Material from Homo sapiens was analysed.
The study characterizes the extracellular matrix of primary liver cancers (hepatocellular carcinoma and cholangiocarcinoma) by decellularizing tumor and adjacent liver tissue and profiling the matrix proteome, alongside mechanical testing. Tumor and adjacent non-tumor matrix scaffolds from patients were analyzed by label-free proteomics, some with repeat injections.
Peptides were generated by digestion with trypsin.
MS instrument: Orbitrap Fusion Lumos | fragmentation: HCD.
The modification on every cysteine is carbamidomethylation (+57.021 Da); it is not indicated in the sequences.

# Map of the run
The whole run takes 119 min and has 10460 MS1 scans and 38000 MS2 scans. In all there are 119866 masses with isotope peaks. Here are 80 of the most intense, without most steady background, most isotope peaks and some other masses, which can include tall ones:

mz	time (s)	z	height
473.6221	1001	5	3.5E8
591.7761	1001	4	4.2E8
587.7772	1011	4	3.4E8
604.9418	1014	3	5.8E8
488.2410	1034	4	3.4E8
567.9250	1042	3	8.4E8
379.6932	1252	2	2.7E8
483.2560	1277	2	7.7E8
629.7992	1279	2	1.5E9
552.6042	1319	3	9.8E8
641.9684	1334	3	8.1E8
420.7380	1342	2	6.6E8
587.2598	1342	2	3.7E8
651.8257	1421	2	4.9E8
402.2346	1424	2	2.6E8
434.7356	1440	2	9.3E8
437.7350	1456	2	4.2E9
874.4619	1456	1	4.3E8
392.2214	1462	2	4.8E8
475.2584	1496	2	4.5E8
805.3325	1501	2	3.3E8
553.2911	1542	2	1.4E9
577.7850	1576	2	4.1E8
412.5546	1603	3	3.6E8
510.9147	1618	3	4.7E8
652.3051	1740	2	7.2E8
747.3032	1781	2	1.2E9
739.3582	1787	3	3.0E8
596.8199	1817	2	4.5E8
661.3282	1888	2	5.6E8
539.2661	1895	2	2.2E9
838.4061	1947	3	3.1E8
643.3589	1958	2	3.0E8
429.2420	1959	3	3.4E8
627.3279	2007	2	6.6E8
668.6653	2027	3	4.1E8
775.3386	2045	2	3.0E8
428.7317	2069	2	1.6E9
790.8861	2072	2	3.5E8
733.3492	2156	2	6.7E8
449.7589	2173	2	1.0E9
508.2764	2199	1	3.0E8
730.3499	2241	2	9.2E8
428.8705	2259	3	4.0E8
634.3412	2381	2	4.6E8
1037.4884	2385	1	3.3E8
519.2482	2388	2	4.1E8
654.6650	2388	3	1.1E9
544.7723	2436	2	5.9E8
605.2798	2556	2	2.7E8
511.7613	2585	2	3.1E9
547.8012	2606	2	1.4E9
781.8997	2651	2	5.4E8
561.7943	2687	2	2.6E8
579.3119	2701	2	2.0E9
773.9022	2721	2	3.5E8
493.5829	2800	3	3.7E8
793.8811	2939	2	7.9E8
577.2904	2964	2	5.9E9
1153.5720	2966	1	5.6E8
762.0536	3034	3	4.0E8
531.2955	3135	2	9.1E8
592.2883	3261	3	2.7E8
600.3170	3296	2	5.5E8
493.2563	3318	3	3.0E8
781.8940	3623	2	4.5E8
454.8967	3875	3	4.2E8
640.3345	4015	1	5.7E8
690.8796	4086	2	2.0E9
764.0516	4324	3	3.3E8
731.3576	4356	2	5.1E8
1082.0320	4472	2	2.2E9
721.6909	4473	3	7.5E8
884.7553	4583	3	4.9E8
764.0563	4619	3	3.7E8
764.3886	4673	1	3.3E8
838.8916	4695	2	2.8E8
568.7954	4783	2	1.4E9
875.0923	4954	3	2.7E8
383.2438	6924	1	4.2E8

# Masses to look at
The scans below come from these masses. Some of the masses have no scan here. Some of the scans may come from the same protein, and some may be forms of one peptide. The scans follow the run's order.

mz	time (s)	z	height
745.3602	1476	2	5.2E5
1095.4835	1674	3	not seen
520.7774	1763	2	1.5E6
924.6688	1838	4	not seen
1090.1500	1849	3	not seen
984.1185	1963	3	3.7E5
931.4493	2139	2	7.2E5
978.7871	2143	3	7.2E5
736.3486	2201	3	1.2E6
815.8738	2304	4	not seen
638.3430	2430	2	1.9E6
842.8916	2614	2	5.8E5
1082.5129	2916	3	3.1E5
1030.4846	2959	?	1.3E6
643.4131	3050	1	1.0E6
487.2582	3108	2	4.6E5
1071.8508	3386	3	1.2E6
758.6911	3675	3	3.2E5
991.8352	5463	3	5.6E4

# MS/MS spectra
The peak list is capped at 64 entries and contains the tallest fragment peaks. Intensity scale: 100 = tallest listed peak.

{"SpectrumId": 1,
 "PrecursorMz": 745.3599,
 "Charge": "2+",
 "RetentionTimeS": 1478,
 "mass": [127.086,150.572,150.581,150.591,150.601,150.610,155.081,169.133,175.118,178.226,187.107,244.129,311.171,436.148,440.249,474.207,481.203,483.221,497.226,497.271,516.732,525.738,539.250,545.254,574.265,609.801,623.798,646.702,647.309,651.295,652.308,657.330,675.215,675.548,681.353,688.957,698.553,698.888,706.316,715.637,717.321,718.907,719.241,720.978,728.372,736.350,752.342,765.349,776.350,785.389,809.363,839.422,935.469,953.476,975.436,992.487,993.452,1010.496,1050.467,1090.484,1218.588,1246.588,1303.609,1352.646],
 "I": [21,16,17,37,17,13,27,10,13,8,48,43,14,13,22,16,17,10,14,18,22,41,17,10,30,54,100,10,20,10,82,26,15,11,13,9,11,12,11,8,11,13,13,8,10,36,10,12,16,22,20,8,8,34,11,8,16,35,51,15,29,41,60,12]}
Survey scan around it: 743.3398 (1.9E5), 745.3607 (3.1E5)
Fragment matches: 127.086 int GP-CO | 155.081 int GP | 187.107 y(2) | 244.129 y(3) | 311.171 int GPVG | 440.249 y(5) | 497.226 b(10) 2+ | 497.271 y(6) | 516.732 b(11)-H2O 2+ | 525.738 b(11) 2+ | 574.265 b(12) 2+ | 623.798 b(13) 2+ | 651.295 b(6) | 652.308 b(14) 2+ | 681.353 y(8) | 736.350 precursor-H2O 2+ | 752.342 b(7) | 809.363 b(8) | 839.422 y(10) | 975.436 b(10)-H2O | 993.452 b(10) | 1050.467 b(11) | 1218.588 a(13) | 1246.588 b(13) | 1303.609 b(14) | 1352.646 y(15)
Hits:
  HGNRGETGPSGPVGPA (prob. 99%)

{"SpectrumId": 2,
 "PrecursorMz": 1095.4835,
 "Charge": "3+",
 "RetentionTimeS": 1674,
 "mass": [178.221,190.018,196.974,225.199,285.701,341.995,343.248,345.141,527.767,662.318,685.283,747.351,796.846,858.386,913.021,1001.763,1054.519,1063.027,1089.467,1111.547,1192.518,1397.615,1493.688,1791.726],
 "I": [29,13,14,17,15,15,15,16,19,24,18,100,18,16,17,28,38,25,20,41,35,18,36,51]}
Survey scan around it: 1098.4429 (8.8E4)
Fragment matches: 527.767 y(11) 2+ | 662.318 y(14) 2+ | 747.351 y(16) 2+ | 1054.519 y(11) | 1089.467 precursor-H2O 3+ | 1111.547 y(12) | 1192.518 b(14) | 1493.688 y(16) | 1791.726 b(20)
Hits:
  GPAGP(ox)P(ox)GGPGDKGDP(ox)GEDGQP(ox)GPDGP(ox)PGPAGTTGQR (prob. 5%)
  GPAGP(ox)PGGP(ox)GDKGDP(ox)GEDGQP(ox)GPDGP(ox)PGPAGTTGQR (prob. 5%)
  GP(ox)AGPP(ox)GGPGDKGDP(ox)GEDGQP(ox)GPDGP(ox)PGPAGTTGQR (prob. 5%)
  GP(ox)AGPPGGP(ox)GDKGDP(ox)GEDGQP(ox)GPDGP(ox)PGPAGTTGQR (prob. 5%)
  other (prob. 80%)

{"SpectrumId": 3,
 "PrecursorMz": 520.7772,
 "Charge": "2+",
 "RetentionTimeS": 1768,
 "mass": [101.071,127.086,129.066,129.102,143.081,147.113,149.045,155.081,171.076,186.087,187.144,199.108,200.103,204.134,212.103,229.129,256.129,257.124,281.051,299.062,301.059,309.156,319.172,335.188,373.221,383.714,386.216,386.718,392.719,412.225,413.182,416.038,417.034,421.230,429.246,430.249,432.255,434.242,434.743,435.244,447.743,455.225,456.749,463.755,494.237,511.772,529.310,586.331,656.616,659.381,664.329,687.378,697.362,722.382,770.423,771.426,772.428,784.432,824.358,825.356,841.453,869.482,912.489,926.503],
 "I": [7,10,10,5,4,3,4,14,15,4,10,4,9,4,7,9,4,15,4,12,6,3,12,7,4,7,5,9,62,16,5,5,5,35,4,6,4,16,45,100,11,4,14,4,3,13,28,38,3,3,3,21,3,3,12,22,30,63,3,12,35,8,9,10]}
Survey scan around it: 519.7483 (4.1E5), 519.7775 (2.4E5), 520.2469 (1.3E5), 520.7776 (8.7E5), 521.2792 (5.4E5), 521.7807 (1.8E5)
Fragment matches: 101.071 a(2) | 127.086 int GP-CO | 129.066 b(2) | 143.081 int AA | 155.081 int GP | 199.108 int PT | 200.103 b(3) | 229.129 a(4) | 256.129 int GPT | 257.124 b(4) | 319.172 y(3) | 335.188 y(7)-H2O 2+ | 383.714 y(8)-H2O 2+ | 392.719 y(8) 2+ | 412.225 y(9)-H2O 2+ | 421.230 y(9) 2+ | 432.255 y(4) | 447.743 y(10)-H2O 2+ | 455.225 b(6) | 456.749 y(10) 2+ | 494.237 b(7)-H2O | 511.772 precursor-H2O 2+ | 529.310 y(5) | 586.331 y(6) | 687.378 y(7) | 722.382 b(9) | 784.432 y(8) | 841.453 y(9) | 912.489 y(10)
Hits:
  GAAGPTGPIGSR (prob. 99%)

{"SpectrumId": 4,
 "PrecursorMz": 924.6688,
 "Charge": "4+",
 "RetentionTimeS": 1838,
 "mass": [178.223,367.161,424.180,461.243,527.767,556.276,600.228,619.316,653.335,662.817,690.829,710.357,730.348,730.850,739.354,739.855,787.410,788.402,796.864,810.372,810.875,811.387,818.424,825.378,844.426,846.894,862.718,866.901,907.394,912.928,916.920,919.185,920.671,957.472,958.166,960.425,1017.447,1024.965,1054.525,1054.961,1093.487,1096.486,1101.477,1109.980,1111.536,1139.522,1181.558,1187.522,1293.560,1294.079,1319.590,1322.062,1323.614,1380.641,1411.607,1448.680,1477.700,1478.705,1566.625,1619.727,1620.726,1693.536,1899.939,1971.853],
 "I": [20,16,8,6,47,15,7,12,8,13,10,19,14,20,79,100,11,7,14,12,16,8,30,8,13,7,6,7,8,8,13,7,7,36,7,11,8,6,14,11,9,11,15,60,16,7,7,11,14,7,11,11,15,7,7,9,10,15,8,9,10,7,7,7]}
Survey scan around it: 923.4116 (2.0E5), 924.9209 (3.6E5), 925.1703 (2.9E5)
Fragment matches: 367.161 int PGPD | 424.180 int PGPDG | 461.243 y(4) | 527.767 y(11) 2+ | 556.276 y(12) 2+ | 600.228 int P(ox)GEDGQ | 619.316 y(6) | 653.335 b(7) | 690.829 y(15) 2+ | 710.357 b(8) | 730.348 y(16)-H2O 2+ | 730.850 y(16)-NH3 2+ | 739.354 y(16) 2+ | 739.855 y(16) 2+ M+1 | 787.410 y(8) | 810.372 b(18) 2+ | 810.875 b(18) 2+ M+1 | 844.426 y(9) | 866.901 b(19) 2+ | 957.472 y(10) | 1017.447 b(22) 2+ | 1054.525 y(11) | 1096.486 y(23) 2+ | 1101.477 b(24)-NH3 2+ | 1109.980 b(24) 2+ | 1111.536 y(12) | 1319.590 b(15) | 1323.614 y(14) | 1380.641 y(15) | 1477.700 y(16) | 1478.705 y(16) M+1 | 1619.727 b(18) | 1620.726 b(18) M+1
Hits:
  VGDRGPAGPP(ox)GGP(ox)GDKGDP(ox)GEDGQPGPDGPP(ox)GPAGTTGQR (prob. 35%)
  other (prob. 65%)

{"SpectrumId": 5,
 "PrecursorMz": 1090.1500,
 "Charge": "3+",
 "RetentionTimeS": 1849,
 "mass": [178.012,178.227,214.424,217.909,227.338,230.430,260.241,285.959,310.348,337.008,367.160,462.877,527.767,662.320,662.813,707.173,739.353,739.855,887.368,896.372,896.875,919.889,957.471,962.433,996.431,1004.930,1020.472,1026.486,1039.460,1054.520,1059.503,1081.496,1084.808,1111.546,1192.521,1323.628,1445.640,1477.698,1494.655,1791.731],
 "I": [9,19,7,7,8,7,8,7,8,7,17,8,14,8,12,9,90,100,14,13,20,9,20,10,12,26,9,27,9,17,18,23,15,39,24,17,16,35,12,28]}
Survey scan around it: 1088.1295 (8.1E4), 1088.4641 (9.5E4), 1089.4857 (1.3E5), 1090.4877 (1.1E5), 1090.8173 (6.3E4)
Fragment matches: 367.160 int PGPD | 527.767 y(11) 2+ | 662.320 y(14) 2+ | 739.353 y(16) 2+ | 739.855 y(16) 2+ M+1 | 887.368 b(20)-H2O 2+ | 896.372 b(20) 2+ | 896.875 b(20) 2+ M+1 | 957.471 y(10) | 1020.472 b(12) | 1054.520 y(11) | 1111.546 y(12) | 1192.521 b(14) | 1323.628 y(14) | 1477.698 y(16) | 1791.731 b(20)
Hits:
  GPAGP(ox)P(ox)GGPGDKGDP(ox)GEDGQPGPDGPP(ox)GPAGTTGQR (prob. 10%)
  GPAGP(ox)PGGP(ox)GDKGDP(ox)GEDGQPGPDGPP(ox)GPAGTTGQR (prob. 10%)
  GP(ox)AGPP(ox)GGPGDKGDP(ox)GEDGQPGPDGPP(ox)GPAGTTGQR (prob. 10%)
  GP(ox)AGPPGGP(ox)GDKGDP(ox)GEDGQPGPDGPP(ox)GPAGTTGQR (prob. 10%)
  other (prob. 60%)

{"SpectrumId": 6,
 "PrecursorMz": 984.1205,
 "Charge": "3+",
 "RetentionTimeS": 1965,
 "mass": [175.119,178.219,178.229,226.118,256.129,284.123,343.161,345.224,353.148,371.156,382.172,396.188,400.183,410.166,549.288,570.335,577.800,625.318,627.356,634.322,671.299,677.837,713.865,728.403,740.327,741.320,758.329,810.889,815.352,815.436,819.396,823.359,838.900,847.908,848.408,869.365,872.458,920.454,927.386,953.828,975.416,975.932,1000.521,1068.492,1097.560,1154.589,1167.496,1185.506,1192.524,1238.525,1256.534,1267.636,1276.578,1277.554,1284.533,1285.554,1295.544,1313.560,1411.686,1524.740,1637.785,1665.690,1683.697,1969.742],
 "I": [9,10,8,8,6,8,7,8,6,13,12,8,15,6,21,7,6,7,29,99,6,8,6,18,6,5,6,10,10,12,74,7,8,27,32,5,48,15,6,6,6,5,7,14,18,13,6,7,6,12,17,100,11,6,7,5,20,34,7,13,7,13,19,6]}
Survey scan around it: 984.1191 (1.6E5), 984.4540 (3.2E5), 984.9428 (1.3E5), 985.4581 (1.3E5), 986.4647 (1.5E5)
Fragment matches: 175.119 y(1) | 226.118 int PQ | 256.129 b(3) | 284.123 int GP(ox)P(ox) | 343.161 int PTGS | 345.224 y(3) | 371.156 int SGP(ox)P(ox) | 382.172 b(5)-H2O | 396.188 int P(ox)GPQ | 400.183 b(5) | 549.288 y(11) 2+ | 570.335 y(5) | 577.800 y(12) 2+ | 625.318 y(13)-H2O 2+ | 627.356 y(6) | 634.322 y(13) 2+ | 671.299 b(8) | 677.837 y(14) 2+ | 728.403 y(7) | 740.327 b(9)-H2O | 758.329 b(9) | 810.889 y(17)-NH3 2+ | 815.352 b(10) | 815.436 y(8) | 819.396 y(17) 2+ | 838.900 y(18)-H2O 2+ | 847.908 y(18) 2+ | 848.408 y(18) 2+ M+1 | 872.458 y(9) | 1000.521 y(10) | 1068.492 y(23) 2+ | 1097.560 y(11) | 1154.589 y(12) | 1167.496 b(14)-H2O | 1185.506 b(14) | 1238.525 b(15)-H2O | 1256.534 b(15) | 1267.636 y(13) | 1295.544 b(16)-H2O | 1313.560 b(16) | 1411.686 y(15) | 1524.740 y(16) | 1637.785 y(17) | 1665.690 b(20)-H2O | 1683.697 b(20)
Hits:
  GPTGSP(ox)GTSGP(ox)P(ox)GSAGP(ox)P(ox)GSP(ox)GPQGSTGPQGIR (prob. 70%)
  other (prob. 30%)

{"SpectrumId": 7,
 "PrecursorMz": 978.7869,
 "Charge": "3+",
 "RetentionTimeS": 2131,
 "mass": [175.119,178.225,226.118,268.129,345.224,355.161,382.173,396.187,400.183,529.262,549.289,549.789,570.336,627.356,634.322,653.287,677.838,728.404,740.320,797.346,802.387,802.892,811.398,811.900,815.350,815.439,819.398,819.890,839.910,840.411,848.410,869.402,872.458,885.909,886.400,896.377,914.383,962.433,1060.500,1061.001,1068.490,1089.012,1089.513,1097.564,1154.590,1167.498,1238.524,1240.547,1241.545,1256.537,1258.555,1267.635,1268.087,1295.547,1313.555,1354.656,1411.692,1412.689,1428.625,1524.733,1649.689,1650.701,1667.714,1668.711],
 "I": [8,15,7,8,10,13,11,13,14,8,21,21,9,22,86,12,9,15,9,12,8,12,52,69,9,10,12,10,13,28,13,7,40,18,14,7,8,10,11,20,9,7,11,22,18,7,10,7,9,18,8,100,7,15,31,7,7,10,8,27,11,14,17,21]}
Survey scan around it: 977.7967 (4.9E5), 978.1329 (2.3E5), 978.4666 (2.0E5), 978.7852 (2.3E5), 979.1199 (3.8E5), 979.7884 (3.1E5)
Fragment matches: 175.119 y(1) | 226.118 int PQ | 268.129 int GPP(ox) | 345.224 y(3) | 355.161 int PP(ox)GS | 382.173 b(5)-H2O | 396.187 int P(ox)GPQ | 400.183 b(5) | 549.289 y(11) 2+ | 549.789 y(11) 2+ M+1 | 570.336 y(5) | 627.356 y(6) | 634.322 y(13) 2+ | 653.287 b(8)-H2O | 677.838 y(14) 2+ | 728.404 y(7) | 740.320 b(9)-H2O | 797.346 b(10)-H2O | 802.387 y(17)-H2O 2+ | 802.892 y(17)-NH3 2+ | 811.398 y(17) 2+ | 811.900 y(17) 2+ M+1 | 815.350 b(10) | 815.439 y(8) | 839.910 y(18) 2+ | 872.458 y(9) | 1060.500 y(23) 2+ | 1061.001 y(23) 2+ M+1 | 1089.012 y(24) 2+ | 1089.513 y(24) 2+ M+1 | 1097.564 y(11) | 1154.590 y(12) | 1167.498 b(14)-H2O | 1238.524 b(15)-H2O | 1256.537 b(15) | 1267.635 y(13) | 1268.087 y(28) 2+ | 1295.547 b(16)-H2O | 1313.555 b(16) | 1411.692 y(15) | 1412.689 y(15) M+1 | 1524.733 y(16) | 1649.689 b(20)-H2O | 1650.701 b(20)-H2O M+1 | 1667.714 b(20) | 1668.711 b(20) M+1
Hits:
  GPTGSP(ox)GTSGP(ox)P(ox)GSAGPP(ox)GSP(ox)GPQGSTGPQGIR (prob. 70%)
  other (prob. 30%)

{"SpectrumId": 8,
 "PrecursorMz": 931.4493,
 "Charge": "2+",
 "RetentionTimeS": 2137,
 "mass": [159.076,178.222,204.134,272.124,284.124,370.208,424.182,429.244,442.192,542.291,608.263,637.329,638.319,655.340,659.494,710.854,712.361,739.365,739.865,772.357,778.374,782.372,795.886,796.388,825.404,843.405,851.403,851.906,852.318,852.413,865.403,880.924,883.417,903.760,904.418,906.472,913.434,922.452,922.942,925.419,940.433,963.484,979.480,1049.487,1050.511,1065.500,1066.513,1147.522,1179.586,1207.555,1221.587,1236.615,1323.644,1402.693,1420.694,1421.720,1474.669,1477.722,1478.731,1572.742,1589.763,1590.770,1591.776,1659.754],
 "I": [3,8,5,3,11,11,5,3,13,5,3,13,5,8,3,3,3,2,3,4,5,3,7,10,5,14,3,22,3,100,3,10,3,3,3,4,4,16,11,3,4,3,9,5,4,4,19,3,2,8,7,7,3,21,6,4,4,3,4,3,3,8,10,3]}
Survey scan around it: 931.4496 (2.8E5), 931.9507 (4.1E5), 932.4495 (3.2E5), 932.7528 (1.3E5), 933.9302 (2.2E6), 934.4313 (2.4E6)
Fragment matches: 159.076 b(2) | 204.134 y(2) | 272.124 b(3) | 284.124 int GP(ox)P(ox) | 424.182 b(5)-H2O | 429.244 y(5) | 442.192 b(5) | 542.291 y(6) | 608.263 b(7)-H2O | 638.319 y(7)-NH3 | 655.340 y(7) | 710.854 y(16) 2+ | 712.361 y(8) | 739.365 y(17) 2+ | 739.865 y(17) 2+ M+1 | 778.374 b(9)-H2O | 795.886 y(18) 2+ | 796.388 b(9) | 825.404 y(9) | 843.405 y(19)-H2O 2+ | 852.413 y(19) 2+ | 865.403 b(10)-H2O | 880.924 y(20) 2+ | 883.417 b(10) | 922.452 y(10) | 922.942 precursor-NH3 2+ | 940.433 b(11) | 979.480 y(11) | 1049.487 y(12)-NH3 | 1066.513 y(12) | 1179.586 y(13) | 1207.555 b(14) | 1236.615 y(14) | 1323.644 y(15) | 1402.693 y(16)-H2O | 1420.694 y(16) | 1477.722 y(17) | 1478.731 y(17) M+1 | 1590.770 y(18) | 1591.776 y(18) M+1
Hits:
  TGP(ox)P(ox)GPSGISGPP(ox)GP(ox)P(ox)GPAGK (prob. 75%)
  other (prob. 25%)

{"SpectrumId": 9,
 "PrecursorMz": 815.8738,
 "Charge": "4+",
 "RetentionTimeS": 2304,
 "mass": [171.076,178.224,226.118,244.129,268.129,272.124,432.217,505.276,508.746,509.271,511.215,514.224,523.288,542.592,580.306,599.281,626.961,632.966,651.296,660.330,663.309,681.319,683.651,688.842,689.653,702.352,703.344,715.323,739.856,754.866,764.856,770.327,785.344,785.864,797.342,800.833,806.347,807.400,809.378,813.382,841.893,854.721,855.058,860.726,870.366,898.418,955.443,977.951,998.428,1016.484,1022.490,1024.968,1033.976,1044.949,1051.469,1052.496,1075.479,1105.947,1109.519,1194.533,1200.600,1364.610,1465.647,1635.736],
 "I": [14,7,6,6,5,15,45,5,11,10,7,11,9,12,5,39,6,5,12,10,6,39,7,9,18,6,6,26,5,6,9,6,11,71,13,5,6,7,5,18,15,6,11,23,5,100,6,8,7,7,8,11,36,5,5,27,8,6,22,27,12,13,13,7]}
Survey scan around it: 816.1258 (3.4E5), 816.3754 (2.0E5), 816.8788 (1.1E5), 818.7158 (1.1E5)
Fragment matches: 171.076 int P(ox)G | 226.118 int GPA | 268.129 int P(ox)GP | 272.124 int P(ox)GT | 432.217 y(4) | 508.746 y(10) 2+ | 509.271 int P(ox)GPAGL | 511.215 b(6) | 514.224 int P(ox)GSQGA | 542.592 y(17) 3+ | 599.281 y(19) 3+ | 632.966 y(20) 3+ | 651.296 y(13) 2+ | 663.309 b(8)-H2O | 681.319 b(8) | 689.653 y(22) 3+ | 715.323 y(15) 2+ | 764.856 y(16) 2+ | 813.382 y(17) 2+ | 841.893 y(18) 2+ | 860.726 y(28) 3+ | 898.418 y(19) 2+ | 1016.484 y(10) | 1024.968 y(22)-H2O 2+ | 1033.976 y(22) 2+ | 1194.533 b(14) | 1364.610 b(16) | 1465.647 b(17) | 1635.736 b(19)
Hits:
  GDP(ox)GPAGLP(ox)GSQGAP(ox)GTP(ox)GPVGAP(ox)GDAGQRGDP(ox)GSR (prob. 35%)
  other (prob. 65%)

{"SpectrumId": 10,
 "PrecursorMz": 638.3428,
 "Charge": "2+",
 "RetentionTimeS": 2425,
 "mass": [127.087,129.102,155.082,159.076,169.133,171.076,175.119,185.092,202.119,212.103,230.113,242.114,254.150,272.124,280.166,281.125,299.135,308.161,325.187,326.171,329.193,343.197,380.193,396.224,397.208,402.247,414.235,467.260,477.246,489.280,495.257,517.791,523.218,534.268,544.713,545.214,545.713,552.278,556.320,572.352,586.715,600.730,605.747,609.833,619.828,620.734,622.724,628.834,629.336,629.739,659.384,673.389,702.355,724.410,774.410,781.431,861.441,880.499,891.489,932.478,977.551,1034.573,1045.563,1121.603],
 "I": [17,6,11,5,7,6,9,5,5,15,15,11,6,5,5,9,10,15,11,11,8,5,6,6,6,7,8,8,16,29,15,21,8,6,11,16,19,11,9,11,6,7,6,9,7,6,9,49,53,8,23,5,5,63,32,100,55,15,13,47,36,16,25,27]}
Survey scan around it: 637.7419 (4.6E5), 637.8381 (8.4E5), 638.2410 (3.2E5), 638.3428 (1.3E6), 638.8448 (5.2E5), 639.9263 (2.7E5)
Fragment matches: 127.087 a(2) | 155.082 b(2) | 175.119 y(1) | 185.092 int PS | 242.114 b(3) | 254.150 int GPV | 281.125 b(4)-H2O | 299.135 b(4) | 325.187 int VGPA | 329.193 y(3) | 396.224 int PAGAV | 467.260 a(6) | 477.246 b(6)-H2O | 489.280 y(11) 2+ | 495.257 b(6) | 517.791 y(12) 2+ | 534.268 b(7)-H2O | 552.278 b(7) | 556.320 y(6) | 609.833 y(14) 2+ | 629.336 precursor-H2O 2+ | 702.355 b(9)-H2O | 724.410 y(8) | 781.431 y(9) | 880.499 y(10) | 977.551 y(11) | 1034.573 y(12) | 1121.603 y(13)
Hits:
  GPSGPVGPAGAVGPR (prob. 99%)

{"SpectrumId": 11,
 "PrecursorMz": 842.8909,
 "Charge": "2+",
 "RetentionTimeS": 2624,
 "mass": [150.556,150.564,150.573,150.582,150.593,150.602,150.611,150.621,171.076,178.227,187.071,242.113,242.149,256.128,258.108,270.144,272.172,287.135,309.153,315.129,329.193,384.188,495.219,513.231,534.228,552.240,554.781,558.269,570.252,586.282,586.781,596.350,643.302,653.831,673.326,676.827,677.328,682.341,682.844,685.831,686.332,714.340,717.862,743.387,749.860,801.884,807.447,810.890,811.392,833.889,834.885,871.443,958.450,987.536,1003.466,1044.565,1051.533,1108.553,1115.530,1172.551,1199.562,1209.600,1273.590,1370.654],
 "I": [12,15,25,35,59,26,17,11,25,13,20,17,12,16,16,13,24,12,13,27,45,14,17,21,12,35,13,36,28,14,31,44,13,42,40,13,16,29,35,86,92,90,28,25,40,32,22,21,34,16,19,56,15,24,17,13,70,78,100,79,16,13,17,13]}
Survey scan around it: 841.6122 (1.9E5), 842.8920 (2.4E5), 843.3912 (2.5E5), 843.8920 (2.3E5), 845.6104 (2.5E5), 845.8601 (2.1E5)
Fragment matches: 187.071 b(2) | 256.128 int GPT | 258.108 b(3) | 272.172 y(2) | 287.135 a(4) | 315.129 b(4) | 329.193 y(3) | 495.219 b(6)-H2O | 513.231 b(6) | 552.240 b(7)-H2O | 554.781 y(12)-CH4SO 2+ | 558.269 y(11) 2+ | 570.252 b(7) | 586.781 y(12) 2+ | 596.350 y(6) | 653.831 y(14)-CH4SO 2+ | 676.827 y(14)-H2O 2+ | 677.328 y(14)-H2O 2+ M+1 | 682.341 y(15)-CH4SO 2+ | 682.844 y(15)-CH4SO 2+ M+1 | 685.831 y(14) 2+ | 686.332 y(14) 2+ M+1 | 714.340 y(15) 2+ | 717.862 y(16)-CH4SO 2+ | 743.387 y(7) | 749.860 y(16) 2+ | 807.447 y(9)-CH4SO | 810.890 precursor-CH4SO 2+ | 811.392 precursor-CH4SO 2+ M+1 | 833.889 precursor-H2O 2+ | 871.443 y(9) | 1051.533 y(11)-CH4SO | 1108.553 y(12)-CH4SO | 1115.530 y(11) | 1172.551 y(12) | 1209.600 y(13)-CH4SO | 1273.590 y(13) | 1370.654 y(14)
Hits:
  GEAGPTGPM(ox)GAM(ox)GPLGPR (prob. 99%)

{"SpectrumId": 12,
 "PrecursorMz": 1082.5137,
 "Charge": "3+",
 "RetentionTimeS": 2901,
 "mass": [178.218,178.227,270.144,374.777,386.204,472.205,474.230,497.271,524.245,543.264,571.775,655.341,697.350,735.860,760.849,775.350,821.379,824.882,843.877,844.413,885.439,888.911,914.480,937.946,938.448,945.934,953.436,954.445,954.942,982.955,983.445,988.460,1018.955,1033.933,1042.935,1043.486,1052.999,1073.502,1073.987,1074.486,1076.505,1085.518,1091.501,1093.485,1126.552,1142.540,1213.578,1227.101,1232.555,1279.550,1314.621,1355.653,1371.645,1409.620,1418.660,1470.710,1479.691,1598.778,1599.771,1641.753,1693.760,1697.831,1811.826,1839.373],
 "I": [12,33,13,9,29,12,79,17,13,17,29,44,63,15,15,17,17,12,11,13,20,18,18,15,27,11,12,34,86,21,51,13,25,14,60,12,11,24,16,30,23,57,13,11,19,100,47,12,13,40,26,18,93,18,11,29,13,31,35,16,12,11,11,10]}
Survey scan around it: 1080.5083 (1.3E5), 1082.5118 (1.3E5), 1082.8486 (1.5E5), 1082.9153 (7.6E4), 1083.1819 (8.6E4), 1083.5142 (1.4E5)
Fragment matches: 270.144 int P(ox)GV | 474.230 y(4) | 497.271 int P(ox)GVVGA | 543.264 y(11) 2+ | 571.775 y(12) 2+ | 735.860 y(16) 2+ | 843.877 b(19)-H2O 2+ | 844.413 y(8) | 937.946 b(21) 2+ | 938.448 b(21) 2+ M+1 | 988.460 y(10) | 1043.486 b(24)-H2O 2+ | 1076.505 precursor-H2O 3+ | 1085.518 y(11) | 1093.485 b(12) | 1142.540 y(12) | 1213.578 y(13) | 1279.550 b(14) | 1314.621 y(14) | 1371.645 y(15) | 1470.710 y(16) | 1598.778 y(18) | 1599.771 y(18) M+1 | 1697.831 y(19)
Hits:
  GPSGP(ox)P(ox)GPDGNKGEP(ox)GVVGAVGTAGPSGP(ox)SGLP(ox)GER (prob. 10%)
  GPSGPP(ox)GP(ox)DGNKGEP(ox)GVVGAVGTAGPSGP(ox)SGLP(ox)GER (prob. 10%)
  GP(ox)SGPP(ox)GPDGNKGEP(ox)GVVGAVGTAGPSGP(ox)SGLP(ox)GER (prob. 10%)
  other (prob. 70%)

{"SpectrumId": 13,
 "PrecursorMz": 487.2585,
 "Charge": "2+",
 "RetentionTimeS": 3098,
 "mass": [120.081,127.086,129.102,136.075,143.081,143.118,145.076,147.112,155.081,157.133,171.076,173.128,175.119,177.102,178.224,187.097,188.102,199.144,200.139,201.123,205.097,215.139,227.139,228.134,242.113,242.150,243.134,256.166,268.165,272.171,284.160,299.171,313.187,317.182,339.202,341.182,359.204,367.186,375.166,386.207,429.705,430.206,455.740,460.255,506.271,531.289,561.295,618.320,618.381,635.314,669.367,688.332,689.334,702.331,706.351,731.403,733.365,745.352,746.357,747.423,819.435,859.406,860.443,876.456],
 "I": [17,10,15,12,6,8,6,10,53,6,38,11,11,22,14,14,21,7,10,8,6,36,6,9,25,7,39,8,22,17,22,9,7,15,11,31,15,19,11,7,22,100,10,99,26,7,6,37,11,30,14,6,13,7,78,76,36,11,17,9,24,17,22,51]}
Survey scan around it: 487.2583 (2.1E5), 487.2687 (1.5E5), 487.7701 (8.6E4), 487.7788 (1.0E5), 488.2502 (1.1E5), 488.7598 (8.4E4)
Fragment matches: 120.081 immonium F | 127.086 a(2) | 155.081 b(2) | 175.119 y(1) | 242.150 int GIA | 268.165 b(3) | 339.202 b(4) | 359.204 y(3) | 506.271 y(4) | 635.314 y(5) | 706.351 y(6) | 819.435 y(7) | 876.456 y(8)
Hits:
  PGIAEFPSR (prob. 99%)

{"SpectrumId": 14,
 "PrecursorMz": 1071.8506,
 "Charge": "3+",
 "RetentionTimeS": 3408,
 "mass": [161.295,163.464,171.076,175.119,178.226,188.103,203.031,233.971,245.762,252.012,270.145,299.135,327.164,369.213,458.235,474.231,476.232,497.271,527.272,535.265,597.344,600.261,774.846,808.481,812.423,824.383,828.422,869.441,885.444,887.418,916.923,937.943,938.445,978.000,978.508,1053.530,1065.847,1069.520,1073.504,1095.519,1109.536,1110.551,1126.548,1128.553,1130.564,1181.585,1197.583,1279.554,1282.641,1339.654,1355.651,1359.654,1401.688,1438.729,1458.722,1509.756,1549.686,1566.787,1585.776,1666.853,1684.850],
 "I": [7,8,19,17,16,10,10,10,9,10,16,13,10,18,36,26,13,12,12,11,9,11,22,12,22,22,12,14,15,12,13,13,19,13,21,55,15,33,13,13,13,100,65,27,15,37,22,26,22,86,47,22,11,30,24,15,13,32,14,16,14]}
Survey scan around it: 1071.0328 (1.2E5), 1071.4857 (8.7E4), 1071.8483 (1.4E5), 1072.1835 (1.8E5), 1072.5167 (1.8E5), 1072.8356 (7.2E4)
Fragment matches: 171.076 int GP(ox) | 175.119 y(1) | 270.145 int P(ox)GV | 299.135 b(4) | 327.164 int TAGP | 369.213 int P(ox)GVV | 458.235 y(4) | 497.271 int P(ox)GVVGA | 527.272 y(11) 2+ | 774.846 b(17) 2+ | 812.423 y(8) | 824.383 b(18) 2+ | 869.441 y(9) | 937.943 b(21) 2+ | 938.445 b(21) 2+ M+1 | 1053.530 y(11) | 1065.847 precursor-H2O 3+ | 1110.551 y(12) | 1181.585 y(13) | 1279.554 b(14) | 1282.641 y(14) | 1339.654 y(15) | 1401.688 y(31) 2+ | 1438.729 y(16) | 1509.756 y(17) | 1566.787 y(18)
Hits:
  GPSGP(ox)P(ox)GPDGNKGEP(ox)GVVGAVGTAGPSGPSGLPGER (prob. 20%)
  GP(ox)SGPP(ox)GPDGNKGEP(ox)GVVGAVGTAGPSGPSGLPGER (prob. 15%)
  other (prob. 65%)

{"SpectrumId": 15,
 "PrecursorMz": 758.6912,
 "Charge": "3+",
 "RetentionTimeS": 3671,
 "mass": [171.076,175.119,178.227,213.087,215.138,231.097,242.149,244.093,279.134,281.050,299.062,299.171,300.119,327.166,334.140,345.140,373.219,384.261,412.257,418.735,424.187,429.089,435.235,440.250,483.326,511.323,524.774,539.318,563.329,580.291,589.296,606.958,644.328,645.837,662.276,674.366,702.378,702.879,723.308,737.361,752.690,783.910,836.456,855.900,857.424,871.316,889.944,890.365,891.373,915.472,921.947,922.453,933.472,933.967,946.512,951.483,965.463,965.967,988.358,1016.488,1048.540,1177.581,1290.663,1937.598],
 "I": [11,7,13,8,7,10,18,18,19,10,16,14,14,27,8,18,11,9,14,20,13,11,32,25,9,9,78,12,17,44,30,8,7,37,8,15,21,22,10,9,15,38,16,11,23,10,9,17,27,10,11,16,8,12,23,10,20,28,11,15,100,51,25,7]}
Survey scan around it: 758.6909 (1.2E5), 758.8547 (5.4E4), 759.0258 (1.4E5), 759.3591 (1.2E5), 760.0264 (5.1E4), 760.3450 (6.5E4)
Fragment matches: 175.119 y(1) | 213.087 int PD | 231.097 int ET | 244.093 b(3) | 300.119 int PDS | 345.140 b(4) | 412.257 int SVKP | 418.735 y(7) 2+ | 424.187 int M(ox)YL | 435.235 y(3) | 524.774 y(9) 2+ | 563.329 y(4) | 580.291 y(10)-H2O 2+ | 589.296 y(10) 2+ | 645.837 y(11) 2+ | 702.378 y(12) 2+ | 702.879 y(12) 2+ M+1 | 737.361 precursor-CH4SO 3+ | 752.690 precursor-H2O 3+ | 783.910 y(13) 2+ | 836.456 y(7) | 857.424 y(14) 2+ | 871.316 b(8) | 889.944 y(15)-CH4SO 2+ | 921.947 y(15) 2+ | 922.453 y(15) 2+ M+1 | 933.472 y(8)-H2O | 951.483 y(8) | 965.463 y(16) 2+ | 965.967 y(16) 2+ M+1 | 1048.540 y(9) | 1177.581 y(10) | 1290.663 y(11)
Hits:
  GGETSEM(ox)YLIQ(deam)PDSSVKPYR (prob. 99%)

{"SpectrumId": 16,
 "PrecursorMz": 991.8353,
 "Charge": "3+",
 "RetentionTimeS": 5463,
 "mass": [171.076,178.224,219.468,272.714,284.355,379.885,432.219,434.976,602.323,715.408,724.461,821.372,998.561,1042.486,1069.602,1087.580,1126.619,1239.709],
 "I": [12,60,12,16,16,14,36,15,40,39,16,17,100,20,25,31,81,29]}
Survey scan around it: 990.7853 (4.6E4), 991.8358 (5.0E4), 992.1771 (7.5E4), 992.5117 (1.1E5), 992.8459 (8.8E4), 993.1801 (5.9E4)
Fragment matches: -
Hits: none found

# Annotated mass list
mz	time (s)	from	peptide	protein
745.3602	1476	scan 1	HGNRGETGPSGPVGPA	COL1A2
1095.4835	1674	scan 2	GPAGP(ox)P(ox)GGPGDKGDP(ox)GEDGQP(ox)GPDGP(ox)PGPAGTTGQR (only a guess)	COL5A2, if the peptide is right
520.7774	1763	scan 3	GAAGPTGPIGSR	COL1A2
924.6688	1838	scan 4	VGDRGPAGPP(ox)GGP(ox)GDKGDP(ox)GEDGQPGPDGPP(ox)GPAGTTGQR (only a guess)	COL5A2, if the peptide is right
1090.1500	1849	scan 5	GPAGP(ox)P(ox)GGPGDKGDP(ox)GEDGQPGPDGPP(ox)GPAGTTGQR (only a guess)	COL5A2, if the peptide is right
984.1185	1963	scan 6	GPTGSP(ox)GTSGP(ox)P(ox)GSAGP(ox)P(ox)GSP(ox)GPQGSTGPQGIR (uncertain)	COL5A2, if the peptide is right
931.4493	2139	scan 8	TGP(ox)P(ox)GPSGISGPP(ox)GP(ox)P(ox)GPAGK (uncertain)	COL1A2, if the peptide is right
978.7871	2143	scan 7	GPTGSP(ox)GTSGP(ox)P(ox)GSAGPP(ox)GSP(ox)GPQGSTGPQGIR (uncertain)	COL5A2, if the peptide is right
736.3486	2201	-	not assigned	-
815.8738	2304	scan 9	GDP(ox)GPAGLP(ox)GSQGAP(ox)GTP(ox)GPVGAP(ox)GDAGQRGDP(ox)GSR (only a guess)	COL5A2, if the peptide is right
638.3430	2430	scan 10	GPSGPVGPAGAVGPR	COL1A2
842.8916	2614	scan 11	GEAGPTGPM(ox)GAM(ox)GPLGPR	COL5A2
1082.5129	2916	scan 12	GPSGP(ox)P(ox)GPDGNKGEP(ox)GVVGAVGTAGPSGP(ox)SGLP(ox)GER (only a guess)	COL1A2, if the peptide is right
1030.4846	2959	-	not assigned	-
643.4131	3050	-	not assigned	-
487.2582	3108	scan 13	PGIAEFPSR	FGA
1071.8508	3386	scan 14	GPSGP(ox)P(ox)GPDGNKGEP(ox)GVVGAVGTAGPSGPSGLPGER (only a guess)	COL1A2, if the peptide is right
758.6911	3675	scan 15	GGETSEM(ox)YLIQ(deam)PDSSVKPYR	FGB
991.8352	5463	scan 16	not assigned	-

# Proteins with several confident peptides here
- Scans 1, 3 and 10: 3 peptides of Collagen alpha-2(I) chain (COL1A2, P08123). These scans cover residues 598-609 and 975-996 of its 1366 residues. Scans 8, 12 and 14 may belong here too.